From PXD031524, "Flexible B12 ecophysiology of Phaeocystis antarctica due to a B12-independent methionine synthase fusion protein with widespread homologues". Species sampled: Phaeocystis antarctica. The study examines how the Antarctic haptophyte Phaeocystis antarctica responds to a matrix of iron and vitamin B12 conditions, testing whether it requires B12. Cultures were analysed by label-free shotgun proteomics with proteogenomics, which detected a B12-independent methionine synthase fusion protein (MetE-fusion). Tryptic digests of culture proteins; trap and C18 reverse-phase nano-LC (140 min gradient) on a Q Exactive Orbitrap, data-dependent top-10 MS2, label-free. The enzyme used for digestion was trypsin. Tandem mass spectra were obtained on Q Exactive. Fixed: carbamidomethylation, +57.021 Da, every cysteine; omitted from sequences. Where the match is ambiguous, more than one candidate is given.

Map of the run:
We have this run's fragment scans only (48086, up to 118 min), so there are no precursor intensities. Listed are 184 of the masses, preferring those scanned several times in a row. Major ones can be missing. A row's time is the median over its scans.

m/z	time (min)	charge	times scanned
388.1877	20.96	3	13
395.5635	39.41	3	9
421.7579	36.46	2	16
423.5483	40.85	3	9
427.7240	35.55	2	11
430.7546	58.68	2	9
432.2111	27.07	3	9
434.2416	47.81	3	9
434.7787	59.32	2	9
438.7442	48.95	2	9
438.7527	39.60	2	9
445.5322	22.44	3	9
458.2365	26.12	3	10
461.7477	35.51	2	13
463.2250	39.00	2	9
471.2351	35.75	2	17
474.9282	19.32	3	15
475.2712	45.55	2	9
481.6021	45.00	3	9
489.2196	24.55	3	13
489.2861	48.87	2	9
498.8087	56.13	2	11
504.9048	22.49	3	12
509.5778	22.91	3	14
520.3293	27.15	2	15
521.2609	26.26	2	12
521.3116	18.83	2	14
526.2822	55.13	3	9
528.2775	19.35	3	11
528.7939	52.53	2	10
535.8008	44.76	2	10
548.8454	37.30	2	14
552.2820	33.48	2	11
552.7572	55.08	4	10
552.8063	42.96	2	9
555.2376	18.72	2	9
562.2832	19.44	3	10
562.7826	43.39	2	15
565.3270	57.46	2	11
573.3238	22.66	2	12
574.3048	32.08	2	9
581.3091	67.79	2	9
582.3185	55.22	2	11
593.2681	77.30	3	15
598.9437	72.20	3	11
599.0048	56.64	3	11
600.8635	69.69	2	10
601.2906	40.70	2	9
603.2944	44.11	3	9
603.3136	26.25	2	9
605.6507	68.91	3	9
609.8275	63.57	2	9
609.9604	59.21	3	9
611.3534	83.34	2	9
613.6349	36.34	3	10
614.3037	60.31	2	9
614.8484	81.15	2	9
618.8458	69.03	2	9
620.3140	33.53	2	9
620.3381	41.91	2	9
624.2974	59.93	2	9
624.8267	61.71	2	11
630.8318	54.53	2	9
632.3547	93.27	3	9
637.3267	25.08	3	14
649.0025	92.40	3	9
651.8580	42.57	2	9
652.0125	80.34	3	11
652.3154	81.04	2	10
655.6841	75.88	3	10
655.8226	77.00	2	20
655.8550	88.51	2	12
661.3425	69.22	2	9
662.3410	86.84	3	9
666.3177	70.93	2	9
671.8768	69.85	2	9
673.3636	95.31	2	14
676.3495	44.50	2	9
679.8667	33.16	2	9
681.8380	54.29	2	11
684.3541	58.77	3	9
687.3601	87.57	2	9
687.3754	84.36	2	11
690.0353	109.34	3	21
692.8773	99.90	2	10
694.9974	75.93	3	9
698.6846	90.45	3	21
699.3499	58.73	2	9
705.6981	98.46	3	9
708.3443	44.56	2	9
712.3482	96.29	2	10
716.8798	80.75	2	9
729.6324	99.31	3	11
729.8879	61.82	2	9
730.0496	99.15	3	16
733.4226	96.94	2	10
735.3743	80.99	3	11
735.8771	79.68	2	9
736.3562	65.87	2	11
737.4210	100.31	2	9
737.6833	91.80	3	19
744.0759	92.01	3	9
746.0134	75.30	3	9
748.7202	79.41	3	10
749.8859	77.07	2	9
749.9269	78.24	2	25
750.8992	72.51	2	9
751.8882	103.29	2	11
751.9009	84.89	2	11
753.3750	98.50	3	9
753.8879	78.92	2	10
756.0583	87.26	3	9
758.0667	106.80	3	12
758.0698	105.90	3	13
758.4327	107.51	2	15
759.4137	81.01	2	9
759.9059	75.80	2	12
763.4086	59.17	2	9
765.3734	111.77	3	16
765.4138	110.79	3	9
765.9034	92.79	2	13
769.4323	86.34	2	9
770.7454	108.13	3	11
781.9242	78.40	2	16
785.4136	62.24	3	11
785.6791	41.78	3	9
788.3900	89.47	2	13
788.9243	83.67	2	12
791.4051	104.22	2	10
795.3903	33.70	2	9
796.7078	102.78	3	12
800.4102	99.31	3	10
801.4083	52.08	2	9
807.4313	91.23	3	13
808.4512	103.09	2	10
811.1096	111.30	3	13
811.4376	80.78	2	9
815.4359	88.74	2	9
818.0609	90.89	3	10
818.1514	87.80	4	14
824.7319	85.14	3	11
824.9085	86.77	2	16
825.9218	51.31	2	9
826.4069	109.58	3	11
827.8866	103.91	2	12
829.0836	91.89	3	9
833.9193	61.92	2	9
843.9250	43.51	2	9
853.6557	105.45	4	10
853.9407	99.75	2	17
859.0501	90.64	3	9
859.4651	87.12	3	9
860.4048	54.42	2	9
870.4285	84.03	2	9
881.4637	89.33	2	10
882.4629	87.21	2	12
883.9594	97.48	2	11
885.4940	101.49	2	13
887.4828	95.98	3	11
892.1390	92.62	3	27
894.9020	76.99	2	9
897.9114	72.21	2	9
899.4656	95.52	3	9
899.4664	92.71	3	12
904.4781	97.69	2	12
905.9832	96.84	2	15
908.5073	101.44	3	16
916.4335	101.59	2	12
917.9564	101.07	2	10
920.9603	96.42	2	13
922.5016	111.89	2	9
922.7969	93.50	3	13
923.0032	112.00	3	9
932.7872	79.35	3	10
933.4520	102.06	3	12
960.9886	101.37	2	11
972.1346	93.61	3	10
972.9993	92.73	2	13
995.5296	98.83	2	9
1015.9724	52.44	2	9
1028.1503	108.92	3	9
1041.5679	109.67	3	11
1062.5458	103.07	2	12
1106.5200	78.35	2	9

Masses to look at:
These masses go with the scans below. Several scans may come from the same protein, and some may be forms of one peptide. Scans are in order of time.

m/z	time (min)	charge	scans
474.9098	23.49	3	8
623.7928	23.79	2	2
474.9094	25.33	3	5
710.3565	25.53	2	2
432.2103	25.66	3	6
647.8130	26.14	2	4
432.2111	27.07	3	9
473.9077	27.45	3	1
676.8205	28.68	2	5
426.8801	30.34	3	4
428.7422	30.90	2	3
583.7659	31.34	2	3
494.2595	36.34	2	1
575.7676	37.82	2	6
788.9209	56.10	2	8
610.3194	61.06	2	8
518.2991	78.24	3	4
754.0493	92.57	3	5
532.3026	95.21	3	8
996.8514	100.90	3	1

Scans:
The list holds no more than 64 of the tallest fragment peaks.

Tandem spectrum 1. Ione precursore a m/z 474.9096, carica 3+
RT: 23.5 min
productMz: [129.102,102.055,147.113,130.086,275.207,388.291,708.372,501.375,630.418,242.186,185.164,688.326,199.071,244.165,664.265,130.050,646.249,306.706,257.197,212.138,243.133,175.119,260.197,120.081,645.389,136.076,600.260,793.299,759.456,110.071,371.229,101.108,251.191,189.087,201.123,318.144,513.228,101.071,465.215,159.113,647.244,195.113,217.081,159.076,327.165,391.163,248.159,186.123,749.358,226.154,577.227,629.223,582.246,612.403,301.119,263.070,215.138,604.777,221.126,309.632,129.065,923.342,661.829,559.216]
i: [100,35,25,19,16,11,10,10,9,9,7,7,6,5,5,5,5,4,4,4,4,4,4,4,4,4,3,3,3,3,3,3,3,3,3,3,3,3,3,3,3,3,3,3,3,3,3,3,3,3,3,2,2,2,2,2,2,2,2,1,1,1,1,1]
Proposed sequence: KM[Oxidation]DEGSEELLKK
P(correct): 99%
Protein: ATP synthase subunit alpha (atpA, G9FIC2)
Ions assigned:
* 101.108 = a1
* 102.055 = imm(E)
* 129.102 = y1-H2O
* 130.086 = y1-NH3
* 147.113 = y1
* 212.138 = b2-CH4SO
* 251.191 = y4(2+)
* 257.197 = y2-H2O
* 275.207 = y2
* 306.706 = y5-H2O(2+)
* 327.165 = b3-CH4SO
* 371.229 = y6-H2O(2+)
* 388.291 = y3
* 391.163 = b3
* 501.375 = y4
* 513.228 = b5-CH4SO
* 559.216 = b5-H2O
* 577.227 = b5
* 600.260 = b6-CH4SO
* 612.403 = y5-H2O
* 630.418 = y5
* 646.249 = b6-H2O
* 664.265 = b6
* 759.456 = y6
* 793.299 = b7

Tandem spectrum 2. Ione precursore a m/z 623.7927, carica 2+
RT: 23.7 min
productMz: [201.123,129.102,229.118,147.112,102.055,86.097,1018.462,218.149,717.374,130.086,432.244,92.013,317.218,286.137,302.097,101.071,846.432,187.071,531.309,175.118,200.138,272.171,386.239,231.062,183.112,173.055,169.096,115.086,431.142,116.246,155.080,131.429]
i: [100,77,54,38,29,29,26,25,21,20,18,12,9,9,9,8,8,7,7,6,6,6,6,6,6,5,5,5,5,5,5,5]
Proposed sequence: VEGDEGEVDVAK
P(correct): 99%
Protein: Cysteinyl-tRNA ligase anticodon binding domain-containing protein (PANT1444_LOCUS10316, A0A7S0EQ48)
Ions assigned:
* 102.055 = imm(E)
* 129.102 = y1-H2O
* 130.086 = y1-NH3
* 147.112 = y1
* 173.055 = internal GD
* 187.071 = internal EG
* 200.138 = y2-H2O
* 201.123 = a2
* 218.149 = y2
* 229.118 = b2
* 286.137 = b3
* 302.097 = internal EGD
* 317.218 = y3
* 431.142 = internal EGDE
* 432.244 = y4
* 531.309 = y5
* 717.374 = y7
* 1018.462 = y10

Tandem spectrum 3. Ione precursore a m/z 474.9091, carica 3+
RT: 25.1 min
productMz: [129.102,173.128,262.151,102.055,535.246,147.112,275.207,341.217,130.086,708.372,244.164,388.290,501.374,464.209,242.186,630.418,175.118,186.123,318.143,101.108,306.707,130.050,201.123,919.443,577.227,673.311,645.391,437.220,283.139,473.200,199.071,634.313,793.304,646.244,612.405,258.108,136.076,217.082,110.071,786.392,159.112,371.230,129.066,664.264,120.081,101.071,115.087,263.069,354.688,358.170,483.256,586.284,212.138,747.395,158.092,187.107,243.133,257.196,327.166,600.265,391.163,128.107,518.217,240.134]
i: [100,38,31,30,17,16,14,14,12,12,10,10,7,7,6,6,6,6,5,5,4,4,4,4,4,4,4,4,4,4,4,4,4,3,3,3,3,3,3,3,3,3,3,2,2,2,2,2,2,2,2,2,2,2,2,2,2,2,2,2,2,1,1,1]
Same precursor as scan 1, but 2 min later. The peaks in common include scan 1's b5, b6, b7, y1, y2, y3, y4 and y5.
Proposed sequence: KM[Oxidation]DEGSEELLKK
P(correct): 99%
Protein: ATP synthase subunit alpha (atpA, G9FIC2)
Ions assigned:
* 101.108 = a1
* 102.055 = imm(E)
* 129.102 = y1-H2O
* 130.086 = y1-NH3
* 147.112 = y1
* 212.138 = b2-CH4SO
* 257.196 = y2-H2O
* 275.207 = y2
* 306.707 = y5-H2O(2+)
* 327.166 = b3-CH4SO
* 371.230 = y6-H2O(2+)
* 388.290 = y3
* 391.163 = b3
* 501.374 = y4
* 518.217 = b9(2+)
* 577.227 = b5
* 612.405 = y5-H2O
* 630.418 = y5
* 646.244 = b6-H2O
* 664.264 = b6
* 793.304 = b7
Likely interfering peptide: SIDGKGDIVASDSR (3+, m/z 473.91): y1 175.118, b2 201.123, y2 262.151, y4 464.209, y5 535.246, y6 634.313, b7 673.311, y7 747.395, b8 786.392, y9 919.443

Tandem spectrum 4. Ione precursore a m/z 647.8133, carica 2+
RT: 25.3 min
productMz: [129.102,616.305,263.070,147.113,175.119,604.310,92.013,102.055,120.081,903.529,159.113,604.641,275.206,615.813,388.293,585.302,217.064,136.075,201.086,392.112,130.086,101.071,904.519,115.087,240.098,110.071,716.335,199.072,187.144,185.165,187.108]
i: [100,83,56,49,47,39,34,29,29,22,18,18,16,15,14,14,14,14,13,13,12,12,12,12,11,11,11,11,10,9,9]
Relative to scan 3, this peptide measures about 128.09 Da lighter. Shared peaks include scan 3's y1, y2 and y3. Moved by the same mass: scan 3's b3 to 263.070 (b2 here).
Proposed sequence: M[Oxidation]DEGSEELLKK
P(correct): 99%
Protein: ATP synthase subunit alpha (atpA, G9FIC2)
Ions assigned:
* 102.055 = imm(E)
* 129.102 = y1-H2O
* 130.086 = y1-NH3
* 147.113 = y1
* 199.072 = b2-CH4SO
* 263.070 = b2
* 275.206 = y2
* 388.293 = y3
* 392.112 = b3
* 615.813 = precursor-CH4SO(2+)
* 903.529 = y8

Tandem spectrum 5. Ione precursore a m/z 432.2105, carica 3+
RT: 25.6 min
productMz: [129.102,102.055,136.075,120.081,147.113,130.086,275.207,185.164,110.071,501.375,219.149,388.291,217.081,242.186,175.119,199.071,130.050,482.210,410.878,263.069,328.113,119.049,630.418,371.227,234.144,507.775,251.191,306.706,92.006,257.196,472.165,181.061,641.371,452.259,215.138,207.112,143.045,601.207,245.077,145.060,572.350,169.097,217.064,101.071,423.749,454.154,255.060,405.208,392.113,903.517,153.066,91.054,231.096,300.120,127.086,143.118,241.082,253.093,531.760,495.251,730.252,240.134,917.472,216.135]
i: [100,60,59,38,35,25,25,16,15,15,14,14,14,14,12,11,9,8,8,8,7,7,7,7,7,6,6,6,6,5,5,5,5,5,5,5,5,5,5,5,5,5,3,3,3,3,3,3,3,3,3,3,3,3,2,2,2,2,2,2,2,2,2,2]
The same neutral mass as scan 4, in a different charge state and at about the same time. The peaks in common include scan 4's b2, b3, y1, y2, y3 and y8.
Proposed sequence: M[Oxidation]DEGSEELLKK
P(correct): 99%
Protein: ATP synthase subunit alpha (atpA, G9FIC2)
Ions assigned:
* 102.055 = imm(E)
* 129.102 = y1-H2O
* 130.086 = y1-NH3
* 147.113 = y1
* 199.071 = b2-CH4SO
* 251.191 = y4(2+)
* 257.196 = y2-H2O
* 263.069 = b2
* 275.207 = y2
* 306.706 = y5-H2O(2+)
* 328.113 = b3-CH4SO
* 371.227 = y6-H2O(2+)
* 388.291 = y3
* 392.113 = b3
* 410.878 = precursor-CH4SO(3+)
* 423.749 = y7(2+)
* 452.259 = y8(2+)
* 472.165 = b5-CH4SO
* 501.375 = y4
* 507.775 = y9-H2O(2+)
* 601.207 = b6-CH4SO
* 630.418 = y5
* 730.252 = b7-CH4SO
* 903.517 = y8

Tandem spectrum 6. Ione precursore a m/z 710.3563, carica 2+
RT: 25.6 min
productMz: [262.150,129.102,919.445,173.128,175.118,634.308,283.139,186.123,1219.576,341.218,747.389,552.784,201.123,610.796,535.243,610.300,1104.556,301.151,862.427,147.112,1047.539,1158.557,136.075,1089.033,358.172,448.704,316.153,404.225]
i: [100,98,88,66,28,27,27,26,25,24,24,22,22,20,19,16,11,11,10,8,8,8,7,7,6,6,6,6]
Proposed sequence: SIDGKGDIVASDSR
P(correct): 99%
Protein: ATP synthase subunit alpha (atpA, G9FIC2)
Ions assigned:
* 173.128 = a2
* 175.118 = y1
* 186.123 = internal GK
* 201.123 = b2
* 262.150 = y2
* 301.151 = internal DGK
* 316.153 = b3
* 358.172 = internal DGKG
* 535.243 = y5
* 552.784 = y11(2+)
* 610.300 = y12(2+)
* 634.308 = y6
* 747.389 = y7
* 862.427 = y8
* 919.445 = y9
* 1047.539 = y10
* 1104.556 = y11
* 1158.557 = b12
* 1219.576 = y12

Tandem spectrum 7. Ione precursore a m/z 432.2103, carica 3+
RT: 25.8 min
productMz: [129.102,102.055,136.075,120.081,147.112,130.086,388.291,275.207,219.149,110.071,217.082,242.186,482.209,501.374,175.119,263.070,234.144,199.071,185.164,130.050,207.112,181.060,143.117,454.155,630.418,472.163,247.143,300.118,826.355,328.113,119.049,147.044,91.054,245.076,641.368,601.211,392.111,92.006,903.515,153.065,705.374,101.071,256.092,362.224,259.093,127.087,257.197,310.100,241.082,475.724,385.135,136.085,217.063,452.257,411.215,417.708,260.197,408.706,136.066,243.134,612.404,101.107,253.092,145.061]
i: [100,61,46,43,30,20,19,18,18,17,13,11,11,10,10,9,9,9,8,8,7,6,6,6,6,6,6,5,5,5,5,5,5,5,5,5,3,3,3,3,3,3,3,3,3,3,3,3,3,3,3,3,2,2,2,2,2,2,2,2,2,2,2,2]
Same precursor as scan 5 and at about the same time. Recurring here: scan 5's b3, y1, y2, y3, y4, y5, y8 and y8(2+).
Proposed sequence: M[Oxidation]DEGSEELLKK
P(correct): 99%
Protein: ATP synthase subunit alpha (atpA, G9FIC2)
Ions assigned:
* 101.107 = imm(K)
* 102.055 = imm(E)
* 129.102 = y1-H2O
* 130.086 = y1-NH3
* 147.112 = y1
* 199.071 = b2-CH4SO
* 257.197 = y2-H2O
* 263.070 = b2
* 275.207 = y2
* 328.113 = b3-CH4SO
* 385.135 = b4-CH4SO
* 388.291 = y3
* 392.111 = b3
* 452.257 = y8(2+)
* 472.163 = b5-CH4SO
* 501.374 = y4
* 601.211 = b6-CH4SO
* 612.404 = y5-H2O
* 630.418 = y5
* 903.515 = y8

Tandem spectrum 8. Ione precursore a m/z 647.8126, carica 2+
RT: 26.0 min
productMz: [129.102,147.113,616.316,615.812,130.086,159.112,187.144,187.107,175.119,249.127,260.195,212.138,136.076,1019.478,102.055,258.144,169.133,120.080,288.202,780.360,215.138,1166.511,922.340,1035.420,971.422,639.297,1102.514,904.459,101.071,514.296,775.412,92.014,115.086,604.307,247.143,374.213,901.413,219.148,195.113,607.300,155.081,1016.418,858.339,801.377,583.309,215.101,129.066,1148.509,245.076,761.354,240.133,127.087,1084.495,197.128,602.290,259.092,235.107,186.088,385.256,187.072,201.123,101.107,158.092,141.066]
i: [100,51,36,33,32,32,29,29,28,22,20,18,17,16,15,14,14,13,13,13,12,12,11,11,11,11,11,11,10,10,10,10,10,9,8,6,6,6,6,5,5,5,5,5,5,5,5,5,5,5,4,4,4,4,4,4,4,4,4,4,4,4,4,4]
Proposed sequence: KM[Oxidation]DEGSEELLK
P(correct): 99%
Protein: ATP synthase subunit alpha (atpA, G9FIC2)
Ions assigned:
* 101.107 = a1
* 102.055 = imm(E)
* 129.102 = y1-H2O
* 130.086 = y1-NH3
* 147.113 = y1
* 212.138 = b2-CH4SO
* 260.195 = y2
* 615.812 = precursor-CH4SO(2+)
* 616.316 = precursor-CH4SO(2+) isotope
* 639.297 = precursor-NH3(2+)
* 775.412 = y7
* 858.339 = b8-CH4SO
* 904.459 = y8
* 922.340 = b8
* 971.422 = b9-CH4SO
* 1019.478 = y9
* 1035.420 = b9
* 1102.514 = y10-CH4SO
* 1148.509 = b10
* 1166.511 = y10

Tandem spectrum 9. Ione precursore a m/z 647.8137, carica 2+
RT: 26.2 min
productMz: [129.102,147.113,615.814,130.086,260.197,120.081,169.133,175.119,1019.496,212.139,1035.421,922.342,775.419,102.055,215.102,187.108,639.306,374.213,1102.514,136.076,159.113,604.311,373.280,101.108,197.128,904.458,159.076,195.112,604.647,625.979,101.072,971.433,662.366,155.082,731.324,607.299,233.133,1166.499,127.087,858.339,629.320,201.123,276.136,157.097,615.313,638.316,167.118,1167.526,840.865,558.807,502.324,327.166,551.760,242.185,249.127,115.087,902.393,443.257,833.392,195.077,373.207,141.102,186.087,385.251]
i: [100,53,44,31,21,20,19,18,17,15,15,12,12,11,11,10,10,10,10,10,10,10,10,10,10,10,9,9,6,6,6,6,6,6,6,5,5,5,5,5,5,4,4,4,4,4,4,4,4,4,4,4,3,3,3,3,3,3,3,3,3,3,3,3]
The same precursor as scan 8 and at about the same time. Shared peaks include that scan's b8, b9, y1, y2, y7, y8 and y9.
Proposed sequence: KM[Oxidation]DEGSEELLK
P(correct): 99%
Protein: ATP synthase subunit alpha (atpA, G9FIC2)
Ions assigned:
* 101.108 = a1
* 102.055 = imm(E)
* 129.102 = y1-H2O
* 130.086 = y1-NH3
* 147.113 = y1
* 212.139 = b2-CH4SO
* 242.185 = y2-H2O
* 260.197 = y2
* 276.136 = b2
* 327.166 = b3-CH4SO
* 373.280 = y3
* 502.324 = y4
* 615.814 = precursor-CH4SO(2+)
* 639.306 = precursor-NH3(2+)
* 775.419 = y7
* 904.458 = y8
* 922.342 = b8
* 971.433 = b9-CH4SO
* 1019.496 = y9
* 1035.421 = b9

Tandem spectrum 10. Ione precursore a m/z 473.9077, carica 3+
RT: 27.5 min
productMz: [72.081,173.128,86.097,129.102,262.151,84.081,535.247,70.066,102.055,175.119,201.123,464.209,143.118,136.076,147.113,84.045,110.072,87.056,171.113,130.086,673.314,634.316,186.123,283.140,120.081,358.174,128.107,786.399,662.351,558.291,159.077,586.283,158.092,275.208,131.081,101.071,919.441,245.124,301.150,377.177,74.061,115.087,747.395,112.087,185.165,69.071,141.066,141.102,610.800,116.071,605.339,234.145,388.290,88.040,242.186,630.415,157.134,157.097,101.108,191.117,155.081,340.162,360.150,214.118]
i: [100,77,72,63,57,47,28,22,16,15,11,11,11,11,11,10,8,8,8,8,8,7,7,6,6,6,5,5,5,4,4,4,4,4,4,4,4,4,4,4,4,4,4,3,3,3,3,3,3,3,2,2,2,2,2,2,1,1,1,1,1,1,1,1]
Same neutral mass as scan 6, in a different charge state, but 2 min later. Recurring here: that scan's b2, y1, y2, y5, y6, y7 and y9.
Proposed sequence: SIDGKGDIVASDSR
P(correct): 99%
Protein: ATP synthase subunit alpha (atpA, G9FIC2)
Ions assigned:
* 72.081 = imm(V)
* 84.081 = imm(K-NH3)
* 86.097 = imm(L/I)
* 88.040 = imm(D)
* 101.108 = imm(K)
* 112.087 = imm(R-NH3)
* 131.081 = internal AS-CO
* 141.066 = internal AS-H2O
* 143.118 = internal VA-CO
* 158.092 = y1-NH3
* 159.077 = internal AS
* 171.113 = internal VA
* 173.128 = a2
* 175.119 = y1
* 186.123 = internal GK
* 201.123 = b2
* 245.124 = y2-NH3
* 262.151 = y2
* 301.150 = internal DGK
* 358.174 = internal DGKG
* 360.150 = y3-NH3
* 377.177 = y3
* 464.209 = y4
* 535.247 = y5
* 558.291 = b6
* 634.316 = y6
* 673.314 = b7
* 747.395 = y7
* 786.399 = b8
* 919.441 = y9

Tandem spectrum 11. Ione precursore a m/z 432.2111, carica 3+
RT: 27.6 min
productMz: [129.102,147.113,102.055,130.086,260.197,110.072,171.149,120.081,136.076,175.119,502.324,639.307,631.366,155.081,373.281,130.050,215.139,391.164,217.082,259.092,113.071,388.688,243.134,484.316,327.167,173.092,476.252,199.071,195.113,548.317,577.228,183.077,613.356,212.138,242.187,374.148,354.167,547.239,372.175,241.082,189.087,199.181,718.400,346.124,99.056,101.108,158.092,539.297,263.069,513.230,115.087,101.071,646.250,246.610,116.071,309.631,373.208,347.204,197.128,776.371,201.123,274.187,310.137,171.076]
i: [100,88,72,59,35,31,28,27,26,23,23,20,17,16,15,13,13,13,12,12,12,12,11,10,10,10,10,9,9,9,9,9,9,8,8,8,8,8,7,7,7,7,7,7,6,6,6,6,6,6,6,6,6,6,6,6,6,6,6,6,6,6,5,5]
The same neutral mass as scan 9, at another charge. Shared peaks include that scan's y1, y2, y3 and y4.
Proposed sequence: KM[Oxidation]DEGSEELLK
P(correct): 99%
Protein: ATP synthase subunit alpha (atpA, G9FIC2)
Ions assigned:
* 101.108 = a1
* 102.055 = imm(E)
* 129.102 = y1-H2O
* 130.086 = y1-NH3
* 147.113 = y1
* 212.138 = b2-CH4SO
* 242.187 = y2-H2O
* 260.197 = y2
* 327.167 = b3-CH4SO
* 346.124 = internal SEE
* 354.167 = internal EEL-H2O
* 372.175 = internal EEL
* 373.281 = y3
* 391.164 = b3
* 484.316 = y4-H2O
* 502.324 = y4
* 513.230 = b5-CH4SO
* 577.228 = b5
* 613.356 = y5-H2O
* 631.366 = y5
* 646.250 = b6-H2O
* 718.400 = y6

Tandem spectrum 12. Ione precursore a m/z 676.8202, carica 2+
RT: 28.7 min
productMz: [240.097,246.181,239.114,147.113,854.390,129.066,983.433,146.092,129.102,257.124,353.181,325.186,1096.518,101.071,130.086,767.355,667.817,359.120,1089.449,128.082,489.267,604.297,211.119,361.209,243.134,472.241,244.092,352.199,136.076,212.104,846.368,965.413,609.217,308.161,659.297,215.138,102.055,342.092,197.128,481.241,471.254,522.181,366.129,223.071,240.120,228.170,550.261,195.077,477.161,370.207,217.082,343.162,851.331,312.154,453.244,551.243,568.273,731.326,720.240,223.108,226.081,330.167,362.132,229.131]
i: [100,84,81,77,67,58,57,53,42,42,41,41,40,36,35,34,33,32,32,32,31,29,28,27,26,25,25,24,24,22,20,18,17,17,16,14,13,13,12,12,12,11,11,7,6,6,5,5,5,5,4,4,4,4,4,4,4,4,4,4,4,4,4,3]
Proposed sequence: QQIESYDQDVK
P(correct): 99%
Protein: ATP synthase subunit alpha (atpA, G9FIC2)
Ions assigned:
* 101.071 = a1
* 102.055 = imm(E)
* 129.102 = y1-H2O
* 130.086 = y1-NH3
* 136.076 = imm(Y)
* 147.113 = y1
* 215.138 = internal IE-CO
* 217.082 = internal ES
* 228.170 = y2-H2O
* 229.131 = a2
* 239.114 = b2-H2O
* 240.097 = b2-NH3
* 240.120 = b2-H2O isotope
* 243.134 = internal IE
* 244.092 = internal DQ
* 246.181 = y2
* 257.124 = b2
* 312.154 = internal IES-H2O
* 330.167 = internal IES
* 343.162 = internal QDV
* 352.199 = b3-H2O
* 353.181 = b3-NH3
* 359.120 = internal DQD
* 361.209 = y3
* 366.129 = internal SYD
* 370.207 = b3
* 471.254 = y4-H2O
* 472.241 = y4-NH3
* 481.241 = b4-H2O
* 489.267 = y4
* 522.181 = internal YDQD
* 568.273 = b5-H2O
* 604.297 = y5
* 667.817 = precursor-H2O(2+)
* 767.355 = y6
* 846.368 = b7-H2O
* 854.390 = y7
* 965.413 = y8-H2O
* 983.433 = y8
* 1089.449 = b9-H2O
* 1096.518 = y9

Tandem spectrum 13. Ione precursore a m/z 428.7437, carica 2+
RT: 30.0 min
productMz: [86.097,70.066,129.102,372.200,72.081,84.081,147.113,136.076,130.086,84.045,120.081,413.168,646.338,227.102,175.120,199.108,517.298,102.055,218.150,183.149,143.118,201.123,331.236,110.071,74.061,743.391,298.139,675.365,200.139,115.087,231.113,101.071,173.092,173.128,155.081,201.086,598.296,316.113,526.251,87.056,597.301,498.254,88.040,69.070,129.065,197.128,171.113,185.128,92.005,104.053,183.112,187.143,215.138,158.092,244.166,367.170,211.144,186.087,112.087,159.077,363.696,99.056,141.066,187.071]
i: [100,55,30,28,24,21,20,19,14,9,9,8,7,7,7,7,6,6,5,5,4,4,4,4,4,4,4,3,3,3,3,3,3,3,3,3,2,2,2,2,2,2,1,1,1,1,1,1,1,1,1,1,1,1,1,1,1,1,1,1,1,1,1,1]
Proposed sequence: LPEADLAK
P(correct): 99%
Protein: Thioredoxin domain-containing protein (PANT1444_LOCUS11708, A0A7S0EQ51)
Ions assigned:
* 70.066 = imm(P)
* 84.045 = imm(E-H2O)
* 84.081 = imm(K-NH3)
* 86.097 = imm(L/I)
* 88.040 = imm(D)
* 102.055 = imm(E)
* 129.102 = y1-H2O
* 130.086 = y1-NH3
* 147.113 = y1
* 159.077 = internal AD-CO
* 173.092 = internal EA-CO
* 183.149 = a2
* 185.128 = internal LA
* 187.071 = internal AD
* 199.108 = internal PE-CO
* 200.139 = y2-H2O
* 201.086 = internal EA
* 201.123 = y2-NH3
* 211.144 = b2
* 218.150 = y2
* 227.102 = internal PE
* 298.139 = internal PEA
* 316.113 = internal EAD
* 331.236 = y3
* 372.200 = y7(2+)
* 413.168 = internal PEAD
* 498.254 = a5
* 517.298 = y5
* 526.251 = b5
* 646.338 = y6
* 743.391 = y7

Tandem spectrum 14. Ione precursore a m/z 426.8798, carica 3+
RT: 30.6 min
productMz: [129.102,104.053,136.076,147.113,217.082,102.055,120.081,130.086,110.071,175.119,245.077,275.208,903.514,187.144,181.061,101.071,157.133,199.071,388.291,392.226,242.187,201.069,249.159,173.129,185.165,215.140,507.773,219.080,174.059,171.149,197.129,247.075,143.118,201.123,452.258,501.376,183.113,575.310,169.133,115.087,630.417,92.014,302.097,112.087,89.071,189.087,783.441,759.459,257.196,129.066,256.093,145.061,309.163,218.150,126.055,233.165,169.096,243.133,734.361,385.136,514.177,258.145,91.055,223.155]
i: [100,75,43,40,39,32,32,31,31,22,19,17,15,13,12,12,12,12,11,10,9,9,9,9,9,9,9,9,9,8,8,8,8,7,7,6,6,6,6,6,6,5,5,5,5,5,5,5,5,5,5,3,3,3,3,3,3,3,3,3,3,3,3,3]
Against scan 7, this peptide measures about 15.99 Da lighter. The peaks in common include scan 7's y1, y2, y3, y4, y5, y8 and y8(2+). Shifted by that mass: scan 7's b2 to 247.075.
Proposed sequence: MDEGSEELLKK
P(correct): 99%
Protein: ATP synthase subunit alpha (atpA, G9FIC2)
Ions assigned:
* 102.055 = imm(E)
* 104.053 = imm(M)
* 129.102 = y1-H2O
* 130.086 = y1-NH3
* 147.113 = y1
* 219.080 = a2
* 247.075 = b2
* 257.196 = y2-H2O
* 275.208 = y2
* 302.097 = internal DEG
* 388.291 = y3
* 452.258 = y8(2+)
* 501.376 = y4
* 507.773 = y9-H2O(2+)
* 630.417 = y5
* 759.459 = y6
* 903.514 = y8

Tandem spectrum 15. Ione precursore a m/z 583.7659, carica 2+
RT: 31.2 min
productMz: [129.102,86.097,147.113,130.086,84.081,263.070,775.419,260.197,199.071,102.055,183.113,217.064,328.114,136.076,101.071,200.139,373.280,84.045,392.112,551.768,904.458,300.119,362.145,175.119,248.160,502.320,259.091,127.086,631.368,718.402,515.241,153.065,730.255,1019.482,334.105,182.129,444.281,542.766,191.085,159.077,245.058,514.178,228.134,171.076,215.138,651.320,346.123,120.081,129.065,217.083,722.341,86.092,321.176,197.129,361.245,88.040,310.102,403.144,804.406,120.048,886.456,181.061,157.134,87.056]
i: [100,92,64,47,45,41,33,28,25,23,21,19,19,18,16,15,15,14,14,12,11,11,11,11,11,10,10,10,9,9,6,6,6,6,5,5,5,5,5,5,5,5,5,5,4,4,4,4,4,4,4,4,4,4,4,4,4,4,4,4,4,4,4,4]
Compared with scan 7, this peptide measures about 128.09 Da lighter. Recurring here: scan 7's b2, b3 and y1. Shifted by that mass: scan 7's y3 to 260.197 (y2 here), y4 to 373.280 (y3 here), y5 to 502.320 (y4 here), y8 to 775.419 (y7 here).
Proposed sequence: M[Oxidation]DEGSEELLK
P(correct): 99%
Protein: ATP synthase subunit alpha (atpA, G9FIC2)
Ions assigned:
* 84.045 = imm(E-H2O)
* 84.081 = imm(K-NH3)
* 86.097 = imm(L/I)
* 88.040 = imm(D)
* 102.055 = imm(E)
* 120.048 = a1
* 129.102 = y1-H2O
* 130.086 = y1-NH3
* 147.113 = y1
* 199.071 = b2-CH4SO
* 217.083 = internal SE
* 245.058 = b2-H2O
* 259.091 = internal EE
* 260.197 = y2
* 263.070 = b2
* 328.114 = b3-CH4SO
* 346.123 = internal SEE
* 373.280 = y3
* 392.112 = b3
* 403.144 = internal EGSE
* 502.320 = y4
* 551.768 = precursor-CH4SO(2+)
* 631.368 = y5
* 718.402 = y6
* 730.255 = b7-CH4SO
* 775.419 = y7
* 886.456 = y8-H2O
* 904.458 = y8
* 1019.482 = y9

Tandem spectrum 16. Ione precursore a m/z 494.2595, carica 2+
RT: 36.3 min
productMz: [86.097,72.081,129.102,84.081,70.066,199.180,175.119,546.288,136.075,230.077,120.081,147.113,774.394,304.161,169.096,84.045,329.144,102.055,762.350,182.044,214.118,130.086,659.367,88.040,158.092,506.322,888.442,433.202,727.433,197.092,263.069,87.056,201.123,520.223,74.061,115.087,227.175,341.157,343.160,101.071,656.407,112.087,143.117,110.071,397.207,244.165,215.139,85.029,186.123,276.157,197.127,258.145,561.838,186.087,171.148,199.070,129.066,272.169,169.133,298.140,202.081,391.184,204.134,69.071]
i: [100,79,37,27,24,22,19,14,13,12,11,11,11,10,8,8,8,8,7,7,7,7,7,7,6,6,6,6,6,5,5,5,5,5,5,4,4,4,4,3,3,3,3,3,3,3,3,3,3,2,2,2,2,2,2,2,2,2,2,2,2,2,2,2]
Proposed sequence: VNDLLEER
P(correct): 99%
Protein: Cysteinyl-tRNA ligase anticodon binding domain-containing protein (PANT1444_LOCUS10316, A0A7S0EQ48)
Ions assigned:
* 72.081 = imm(V)
* 84.045 = imm(E-H2O)
* 86.097 = imm(L/I)
* 87.056 = imm(N)
* 88.040 = imm(D)
* 102.055 = imm(E)
* 112.087 = imm(R-NH3)
* 158.092 = y1-NH3
* 175.119 = y1
* 186.123 = a2
* 197.092 = b2-NH3
* 199.180 = internal LL-CO
* 202.081 = internal ND-CO
* 214.118 = b2
* 227.175 = internal LL
* 230.077 = internal ND
* 304.161 = y2
* 329.144 = b3
* 343.160 = internal NDL
* 433.202 = y3
* 546.288 = y4
* 659.367 = y5
* 774.394 = y6
* 888.442 = y7

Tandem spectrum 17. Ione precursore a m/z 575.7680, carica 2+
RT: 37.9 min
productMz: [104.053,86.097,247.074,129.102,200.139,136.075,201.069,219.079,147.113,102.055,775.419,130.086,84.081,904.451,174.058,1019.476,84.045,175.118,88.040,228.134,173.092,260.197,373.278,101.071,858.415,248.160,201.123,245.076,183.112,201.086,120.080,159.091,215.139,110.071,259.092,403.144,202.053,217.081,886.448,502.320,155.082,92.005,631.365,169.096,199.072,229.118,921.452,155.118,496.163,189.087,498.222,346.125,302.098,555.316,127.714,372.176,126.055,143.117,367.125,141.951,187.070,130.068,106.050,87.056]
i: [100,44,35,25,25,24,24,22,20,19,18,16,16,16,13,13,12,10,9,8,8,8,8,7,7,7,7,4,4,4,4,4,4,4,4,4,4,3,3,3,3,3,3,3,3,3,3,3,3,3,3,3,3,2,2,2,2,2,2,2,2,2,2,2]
Against scan 15, this peptide measures about 16.00 Da lighter. Shared peaks include scan 15's y1, y2, y3, y4, y5, y7, y8 and y9. Shifted by that mass: that scan's b2 to 247.074.
Proposed sequence: MDEGSEELLK
P(correct): 99%
Protein: ATP synthase subunit alpha (atpA, G9FIC2)
Ions assigned:
* 84.045 = imm(E-H2O)
* 84.081 = imm(K-NH3)
* 86.097 = imm(L/I)
* 88.040 = imm(D)
* 102.055 = imm(E)
* 104.053 = imm(M)
* 129.102 = y1-H2O
* 130.086 = y1-NH3
* 147.113 = y1
* 187.070 = internal EG
* 189.087 = internal SE-CO
* 199.072 = internal SE-H2O
* 217.081 = internal SE
* 219.079 = a2
* 245.076 = internal DE
* 247.074 = b2
* 259.092 = internal EE
* 260.197 = y2
* 302.098 = internal DEG
* 346.125 = internal SEE
* 372.176 = internal EEL
* 373.278 = y3
* 403.144 = internal EGSE
* 502.320 = y4
* 631.365 = y5
* 775.419 = y7
* 886.448 = y8-H2O
* 904.451 = y8
* 1019.476 = y9

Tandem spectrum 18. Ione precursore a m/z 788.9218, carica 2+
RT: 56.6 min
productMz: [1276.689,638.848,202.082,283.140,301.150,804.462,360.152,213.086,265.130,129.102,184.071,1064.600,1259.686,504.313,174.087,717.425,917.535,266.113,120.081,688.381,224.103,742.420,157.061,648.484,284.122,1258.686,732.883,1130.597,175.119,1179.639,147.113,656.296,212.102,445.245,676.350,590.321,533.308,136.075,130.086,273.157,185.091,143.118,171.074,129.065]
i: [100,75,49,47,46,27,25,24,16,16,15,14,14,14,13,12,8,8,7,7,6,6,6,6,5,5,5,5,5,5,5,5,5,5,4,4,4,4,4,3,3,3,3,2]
Proposed sequence: NSVPDFISNVK[Methyl]NTK
P(correct): 85%
Other possibilities: other - 15%
Protein: ATP synthase subunit alpha (atpA, G9FIC2)
Ions assigned:
* 120.081 = imm(F)
* 129.102 = y1-H2O
* 130.086 = y1-NH3
* 147.113 = y1
* 174.087 = a2
* 184.071 = b2-H2O
* 185.091 = internal PD-CO
* 202.082 = b2
* 213.086 = internal PD
* 273.157 = a3
* 283.140 = b3-H2O
* 284.122 = b3-NH3
* 301.150 = b3
* 504.313 = y4
* 590.321 = y10(2+)
* 638.848 = y11(2+)
* 688.381 = y12(2+)
* 717.425 = y6
* 804.462 = y7
* 917.535 = y8
* 1064.600 = y9
* 1179.639 = y10
* 1258.686 = y11-H2O
* 1276.689 = y11

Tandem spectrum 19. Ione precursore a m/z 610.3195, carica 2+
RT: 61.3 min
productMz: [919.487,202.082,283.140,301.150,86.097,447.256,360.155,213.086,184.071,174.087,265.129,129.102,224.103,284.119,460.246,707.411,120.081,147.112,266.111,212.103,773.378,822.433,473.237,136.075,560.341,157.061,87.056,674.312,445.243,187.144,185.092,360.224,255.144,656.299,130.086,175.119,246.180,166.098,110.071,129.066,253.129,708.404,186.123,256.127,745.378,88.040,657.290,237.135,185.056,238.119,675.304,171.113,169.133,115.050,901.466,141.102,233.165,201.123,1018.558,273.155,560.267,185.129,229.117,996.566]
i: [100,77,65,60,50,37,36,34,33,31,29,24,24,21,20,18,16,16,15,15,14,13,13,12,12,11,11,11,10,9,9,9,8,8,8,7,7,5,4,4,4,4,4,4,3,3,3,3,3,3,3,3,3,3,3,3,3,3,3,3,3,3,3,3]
Compared with scan 18, the neutral mass is about 357.20 Da lighter. Recurring here: scan 18's b2, b3 and y1. Moved by the same mass: scan 18's y6 to 360.224 (y3 here), y7 to 447.256 (y4 here), y8 to 560.341 (y5 here), y9 to 707.411 (y6 here), y10 to 822.433 (y7 here).
Proposed sequence: NSVPDFISNVK
P(correct): 99%
Protein: ATP synthase subunit alpha (atpA, G9FIC2)
Ions assigned:
* 86.097 = imm(L/I)
* 87.056 = a1
* 88.040 = imm(D)
* 120.081 = imm(F)
* 129.102 = y1-H2O
* 130.086 = y1-NH3
* 147.112 = y1
* 174.087 = a2
* 184.071 = b2-H2O
* 185.056 = b2-NH3
* 185.092 = internal PD-CO
* 201.123 = internal IS
* 202.082 = b2
* 213.086 = internal PD
* 246.180 = y2
* 273.155 = a3
* 283.140 = b3-H2O
* 301.150 = b3
* 360.155 = internal PDF
* 360.224 = y3
* 447.256 = y4
* 460.246 = y8(2+)
* 473.237 = internal PDFI
* 560.267 = internal PDFIS
* 560.341 = y5
* 674.312 = internal PDFISN
* 707.411 = y6
* 773.378 = b7
* 822.433 = y7
* 919.487 = y8
* 1018.558 = y9

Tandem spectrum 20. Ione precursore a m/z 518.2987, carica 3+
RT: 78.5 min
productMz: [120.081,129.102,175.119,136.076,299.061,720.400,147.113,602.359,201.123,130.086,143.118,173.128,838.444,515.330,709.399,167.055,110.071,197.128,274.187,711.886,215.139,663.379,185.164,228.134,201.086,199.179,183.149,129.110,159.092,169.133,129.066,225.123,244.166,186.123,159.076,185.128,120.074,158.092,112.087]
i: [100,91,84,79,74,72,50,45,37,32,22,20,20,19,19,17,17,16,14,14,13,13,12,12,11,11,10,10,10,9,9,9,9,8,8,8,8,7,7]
Proposed sequence: INIRPDEISNIIR
P(correct): 99%
Protein: ATP synthase subunit alpha (atpA, G9FIC2)
Ions assigned:
* 112.087 = imm(R-NH3)
* 158.092 = y1-NH3
* 175.119 = y1
* 228.134 = b2
* 515.330 = y4
* 602.359 = y5
* 663.379 = y11(2+)
* 709.399 = b6
* 711.886 = y12-NH3(2+)
* 720.400 = y12(2+)
* 838.444 = b7

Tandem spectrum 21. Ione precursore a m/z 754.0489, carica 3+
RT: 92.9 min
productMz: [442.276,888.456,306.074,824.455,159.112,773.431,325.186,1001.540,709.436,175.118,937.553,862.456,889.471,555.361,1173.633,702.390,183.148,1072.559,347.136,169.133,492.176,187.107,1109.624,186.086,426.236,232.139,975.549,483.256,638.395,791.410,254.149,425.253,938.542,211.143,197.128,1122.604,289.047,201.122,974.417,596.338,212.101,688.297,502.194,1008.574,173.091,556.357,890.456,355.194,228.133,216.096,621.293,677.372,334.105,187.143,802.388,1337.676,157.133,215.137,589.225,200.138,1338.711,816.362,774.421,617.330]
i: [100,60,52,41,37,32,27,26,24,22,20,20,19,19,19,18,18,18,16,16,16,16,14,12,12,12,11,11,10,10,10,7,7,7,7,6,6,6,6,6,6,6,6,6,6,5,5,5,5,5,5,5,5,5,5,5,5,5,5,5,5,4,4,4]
Proposed sequence: SVCEP[Oxidation]VQTGITAIDAM[Oxidation]IPIGR
P(correct): 50%
Other possibilities: other - 50%
Protein: ATP synthase subunit alpha (atpA, G9FIC2), if the peptide is right
Ions assigned:
* 159.112 = a2
* 173.091 = internal TA
* 175.118 = y1
* 183.148 = internal IP-CO
* 187.107 = b2
* 187.143 = internal IT-CO
* 197.128 = internal IT-H2O
* 200.138 = internal VQ-CO
* 211.143 = internal IP
* 215.137 = internal IT
* 228.133 = internal VQ
* 232.139 = y2
* 334.105 = internal DAM[Oxidation]
* 347.136 = b3
* 425.253 = y4-NH3
* 442.276 = y4
* 502.194 = internal VCEP[Oxidation]
* 555.361 = y5
* 589.225 = b5
* 638.395 = y6-CH4SO
* 688.297 = b6
* 702.390 = y6
* 709.436 = y7-CH4SO
* 773.431 = y7
* 816.362 = b7
* 824.455 = y8-CH4SO
* 888.456 = y8
* 974.417 = b9
* 1001.540 = y9
* 1008.574 = y10-CH4SO
* 1109.624 = y11-CH4SO
* 1173.633 = y11

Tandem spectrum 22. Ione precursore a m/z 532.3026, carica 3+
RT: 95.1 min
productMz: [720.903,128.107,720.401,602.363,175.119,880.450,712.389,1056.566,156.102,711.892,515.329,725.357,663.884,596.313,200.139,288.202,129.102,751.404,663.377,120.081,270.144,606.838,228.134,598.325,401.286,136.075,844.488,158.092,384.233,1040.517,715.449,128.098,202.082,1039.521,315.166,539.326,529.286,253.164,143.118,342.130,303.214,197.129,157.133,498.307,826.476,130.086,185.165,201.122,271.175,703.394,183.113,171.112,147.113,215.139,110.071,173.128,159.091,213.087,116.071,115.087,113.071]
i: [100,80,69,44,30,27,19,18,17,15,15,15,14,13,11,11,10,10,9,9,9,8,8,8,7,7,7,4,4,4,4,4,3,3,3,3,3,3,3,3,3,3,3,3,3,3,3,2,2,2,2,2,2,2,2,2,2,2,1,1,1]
Relative to scan 20, the neutral mass is about 42.01 Da heavier. Recurring here: that scan's y1, y4, y5, y11(2+) and y12(2+). Shifted by that mass: scan 20's b2 to 270.144, b6 to 751.404, b7 to 880.450.
Proposed sequence: [Acetyl]-INIRPDEISNIIR
P(correct): 99%
Protein: ATP synthase subunit alpha (atpA, G9FIC2)
Ions assigned:
* 128.107 = a1
* 156.102 = b1
* 158.092 = y1-NH3
* 173.128 = internal IS-CO
* 175.119 = y1
* 183.113 = internal IS-H2O
* 200.139 = internal NI-CO
* 201.122 = internal IS
* 202.082 = internal SN
* 213.087 = internal PD
* 228.134 = internal NI
* 270.144 = b2
* 271.175 = y2-NH3
* 288.202 = y2
* 315.166 = internal ISN
* 342.130 = internal PDE
* 384.233 = internal NIR
* 401.286 = y3
* 498.307 = y4-NH3
* 515.329 = y4
* 539.326 = b4
* 598.325 = y10-NH3(2+)
* 602.363 = y5
* 606.838 = y10(2+)
* 663.377 = y11(2+)
* 663.884 = y11(2+) isotope
* 711.892 = y12-NH3(2+)
* 712.389 = y12-NH3(2+) isotope
* 715.449 = y6
* 720.401 = y12(2+)
* 720.903 = y12(2+) isotope
* 751.404 = b6
* 826.476 = y7-H2O
* 844.488 = y7
* 880.450 = b7
* 1056.566 = y9

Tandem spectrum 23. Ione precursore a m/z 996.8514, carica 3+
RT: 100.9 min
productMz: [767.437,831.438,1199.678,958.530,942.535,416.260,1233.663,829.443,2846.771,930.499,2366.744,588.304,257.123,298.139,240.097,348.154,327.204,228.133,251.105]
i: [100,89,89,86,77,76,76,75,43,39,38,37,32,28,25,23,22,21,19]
Proposed sequence: QQIESYDQDVKIDNIGTVLQIGDGIAR
P(correct): 60%
Other possibilities: other - 40%
Protein: ATP synthase subunit alpha (atpA, G9FIC2), if the peptide is right
Ions assigned:
* 228.133 = internal NI
* 240.097 = b2-NH3
* 257.123 = b2
* 416.260 = y4
* 588.304 = y6
* 829.443 = y8
* 942.535 = y9
* 1199.678 = y12

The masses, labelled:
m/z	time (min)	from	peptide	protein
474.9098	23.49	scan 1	KM[Oxidation]DEGSEELLKK	atpA
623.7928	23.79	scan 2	VEGDEGEVDVAK	Cysteinyl-tRNA ligase anticodon binding domain-containing protein (A0A7S0EQ48)
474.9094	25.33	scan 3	KM[Oxidation]DEGSEELLKK	atpA
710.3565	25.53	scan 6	SIDGKGDIVASDSR	atpA
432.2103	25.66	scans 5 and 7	M[Oxidation]DEGSEELLKK	atpA
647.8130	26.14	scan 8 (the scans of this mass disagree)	KM[Oxidation]DEGSEELLK	atpA
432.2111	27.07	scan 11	KM[Oxidation]DEGSEELLK	atpA
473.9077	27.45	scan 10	SIDGKGDIVASDSR	atpA
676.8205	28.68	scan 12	QQIESYDQDVK	atpA
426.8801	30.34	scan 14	MDEGSEELLKK	atpA
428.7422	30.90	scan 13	LPEADLAK	Thioredoxin domain-containing protein (A0A7S0EQ51)
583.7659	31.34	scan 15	M[Oxidation]DEGSEELLK	atpA
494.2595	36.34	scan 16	VNDLLEER	Cysteinyl-tRNA ligase anticodon binding domain-containing protein (A0A7S0EQ48)
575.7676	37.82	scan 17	MDEGSEELLK	atpA
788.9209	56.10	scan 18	NSVPDFISNVK[Methyl]NTK	atpA
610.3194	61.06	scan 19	NSVPDFISNVK	atpA
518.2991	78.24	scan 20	INIRPDEISNIIR	atpA
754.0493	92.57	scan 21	SVCEP[Oxidation]VQTGITAIDAM[Oxidation]IPIGR (only a guess)	atpA, if the peptide is right
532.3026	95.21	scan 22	[Acetyl]-INIRPDEISNIIR	atpA
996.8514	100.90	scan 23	QQIESYDQDVKIDNIGTVLQIGDGIAR (uncertain)	atpA, if the peptide is right

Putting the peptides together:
- Scans 1, 3, 4, 5, 6, 7, 8, 9, 10, 11, 12, 14, 15, 17, 18, 19, 20 and 22: 9 peptides of ATP synthase subunit alpha (atpA, G9FIC2). These scans cover residues 2-25, 115-128 and 467-492 of its 501 residues. Scans 21 and 23 may belong here too.
- Scans 2 and 16: 2 peptides of Cysteinyl-tRNA ligase anticodon binding domain-containing protein (PANT1444_LOCUS10316, A0A7S0EQ48). These scans cover residues 61-80 of its 136 residues.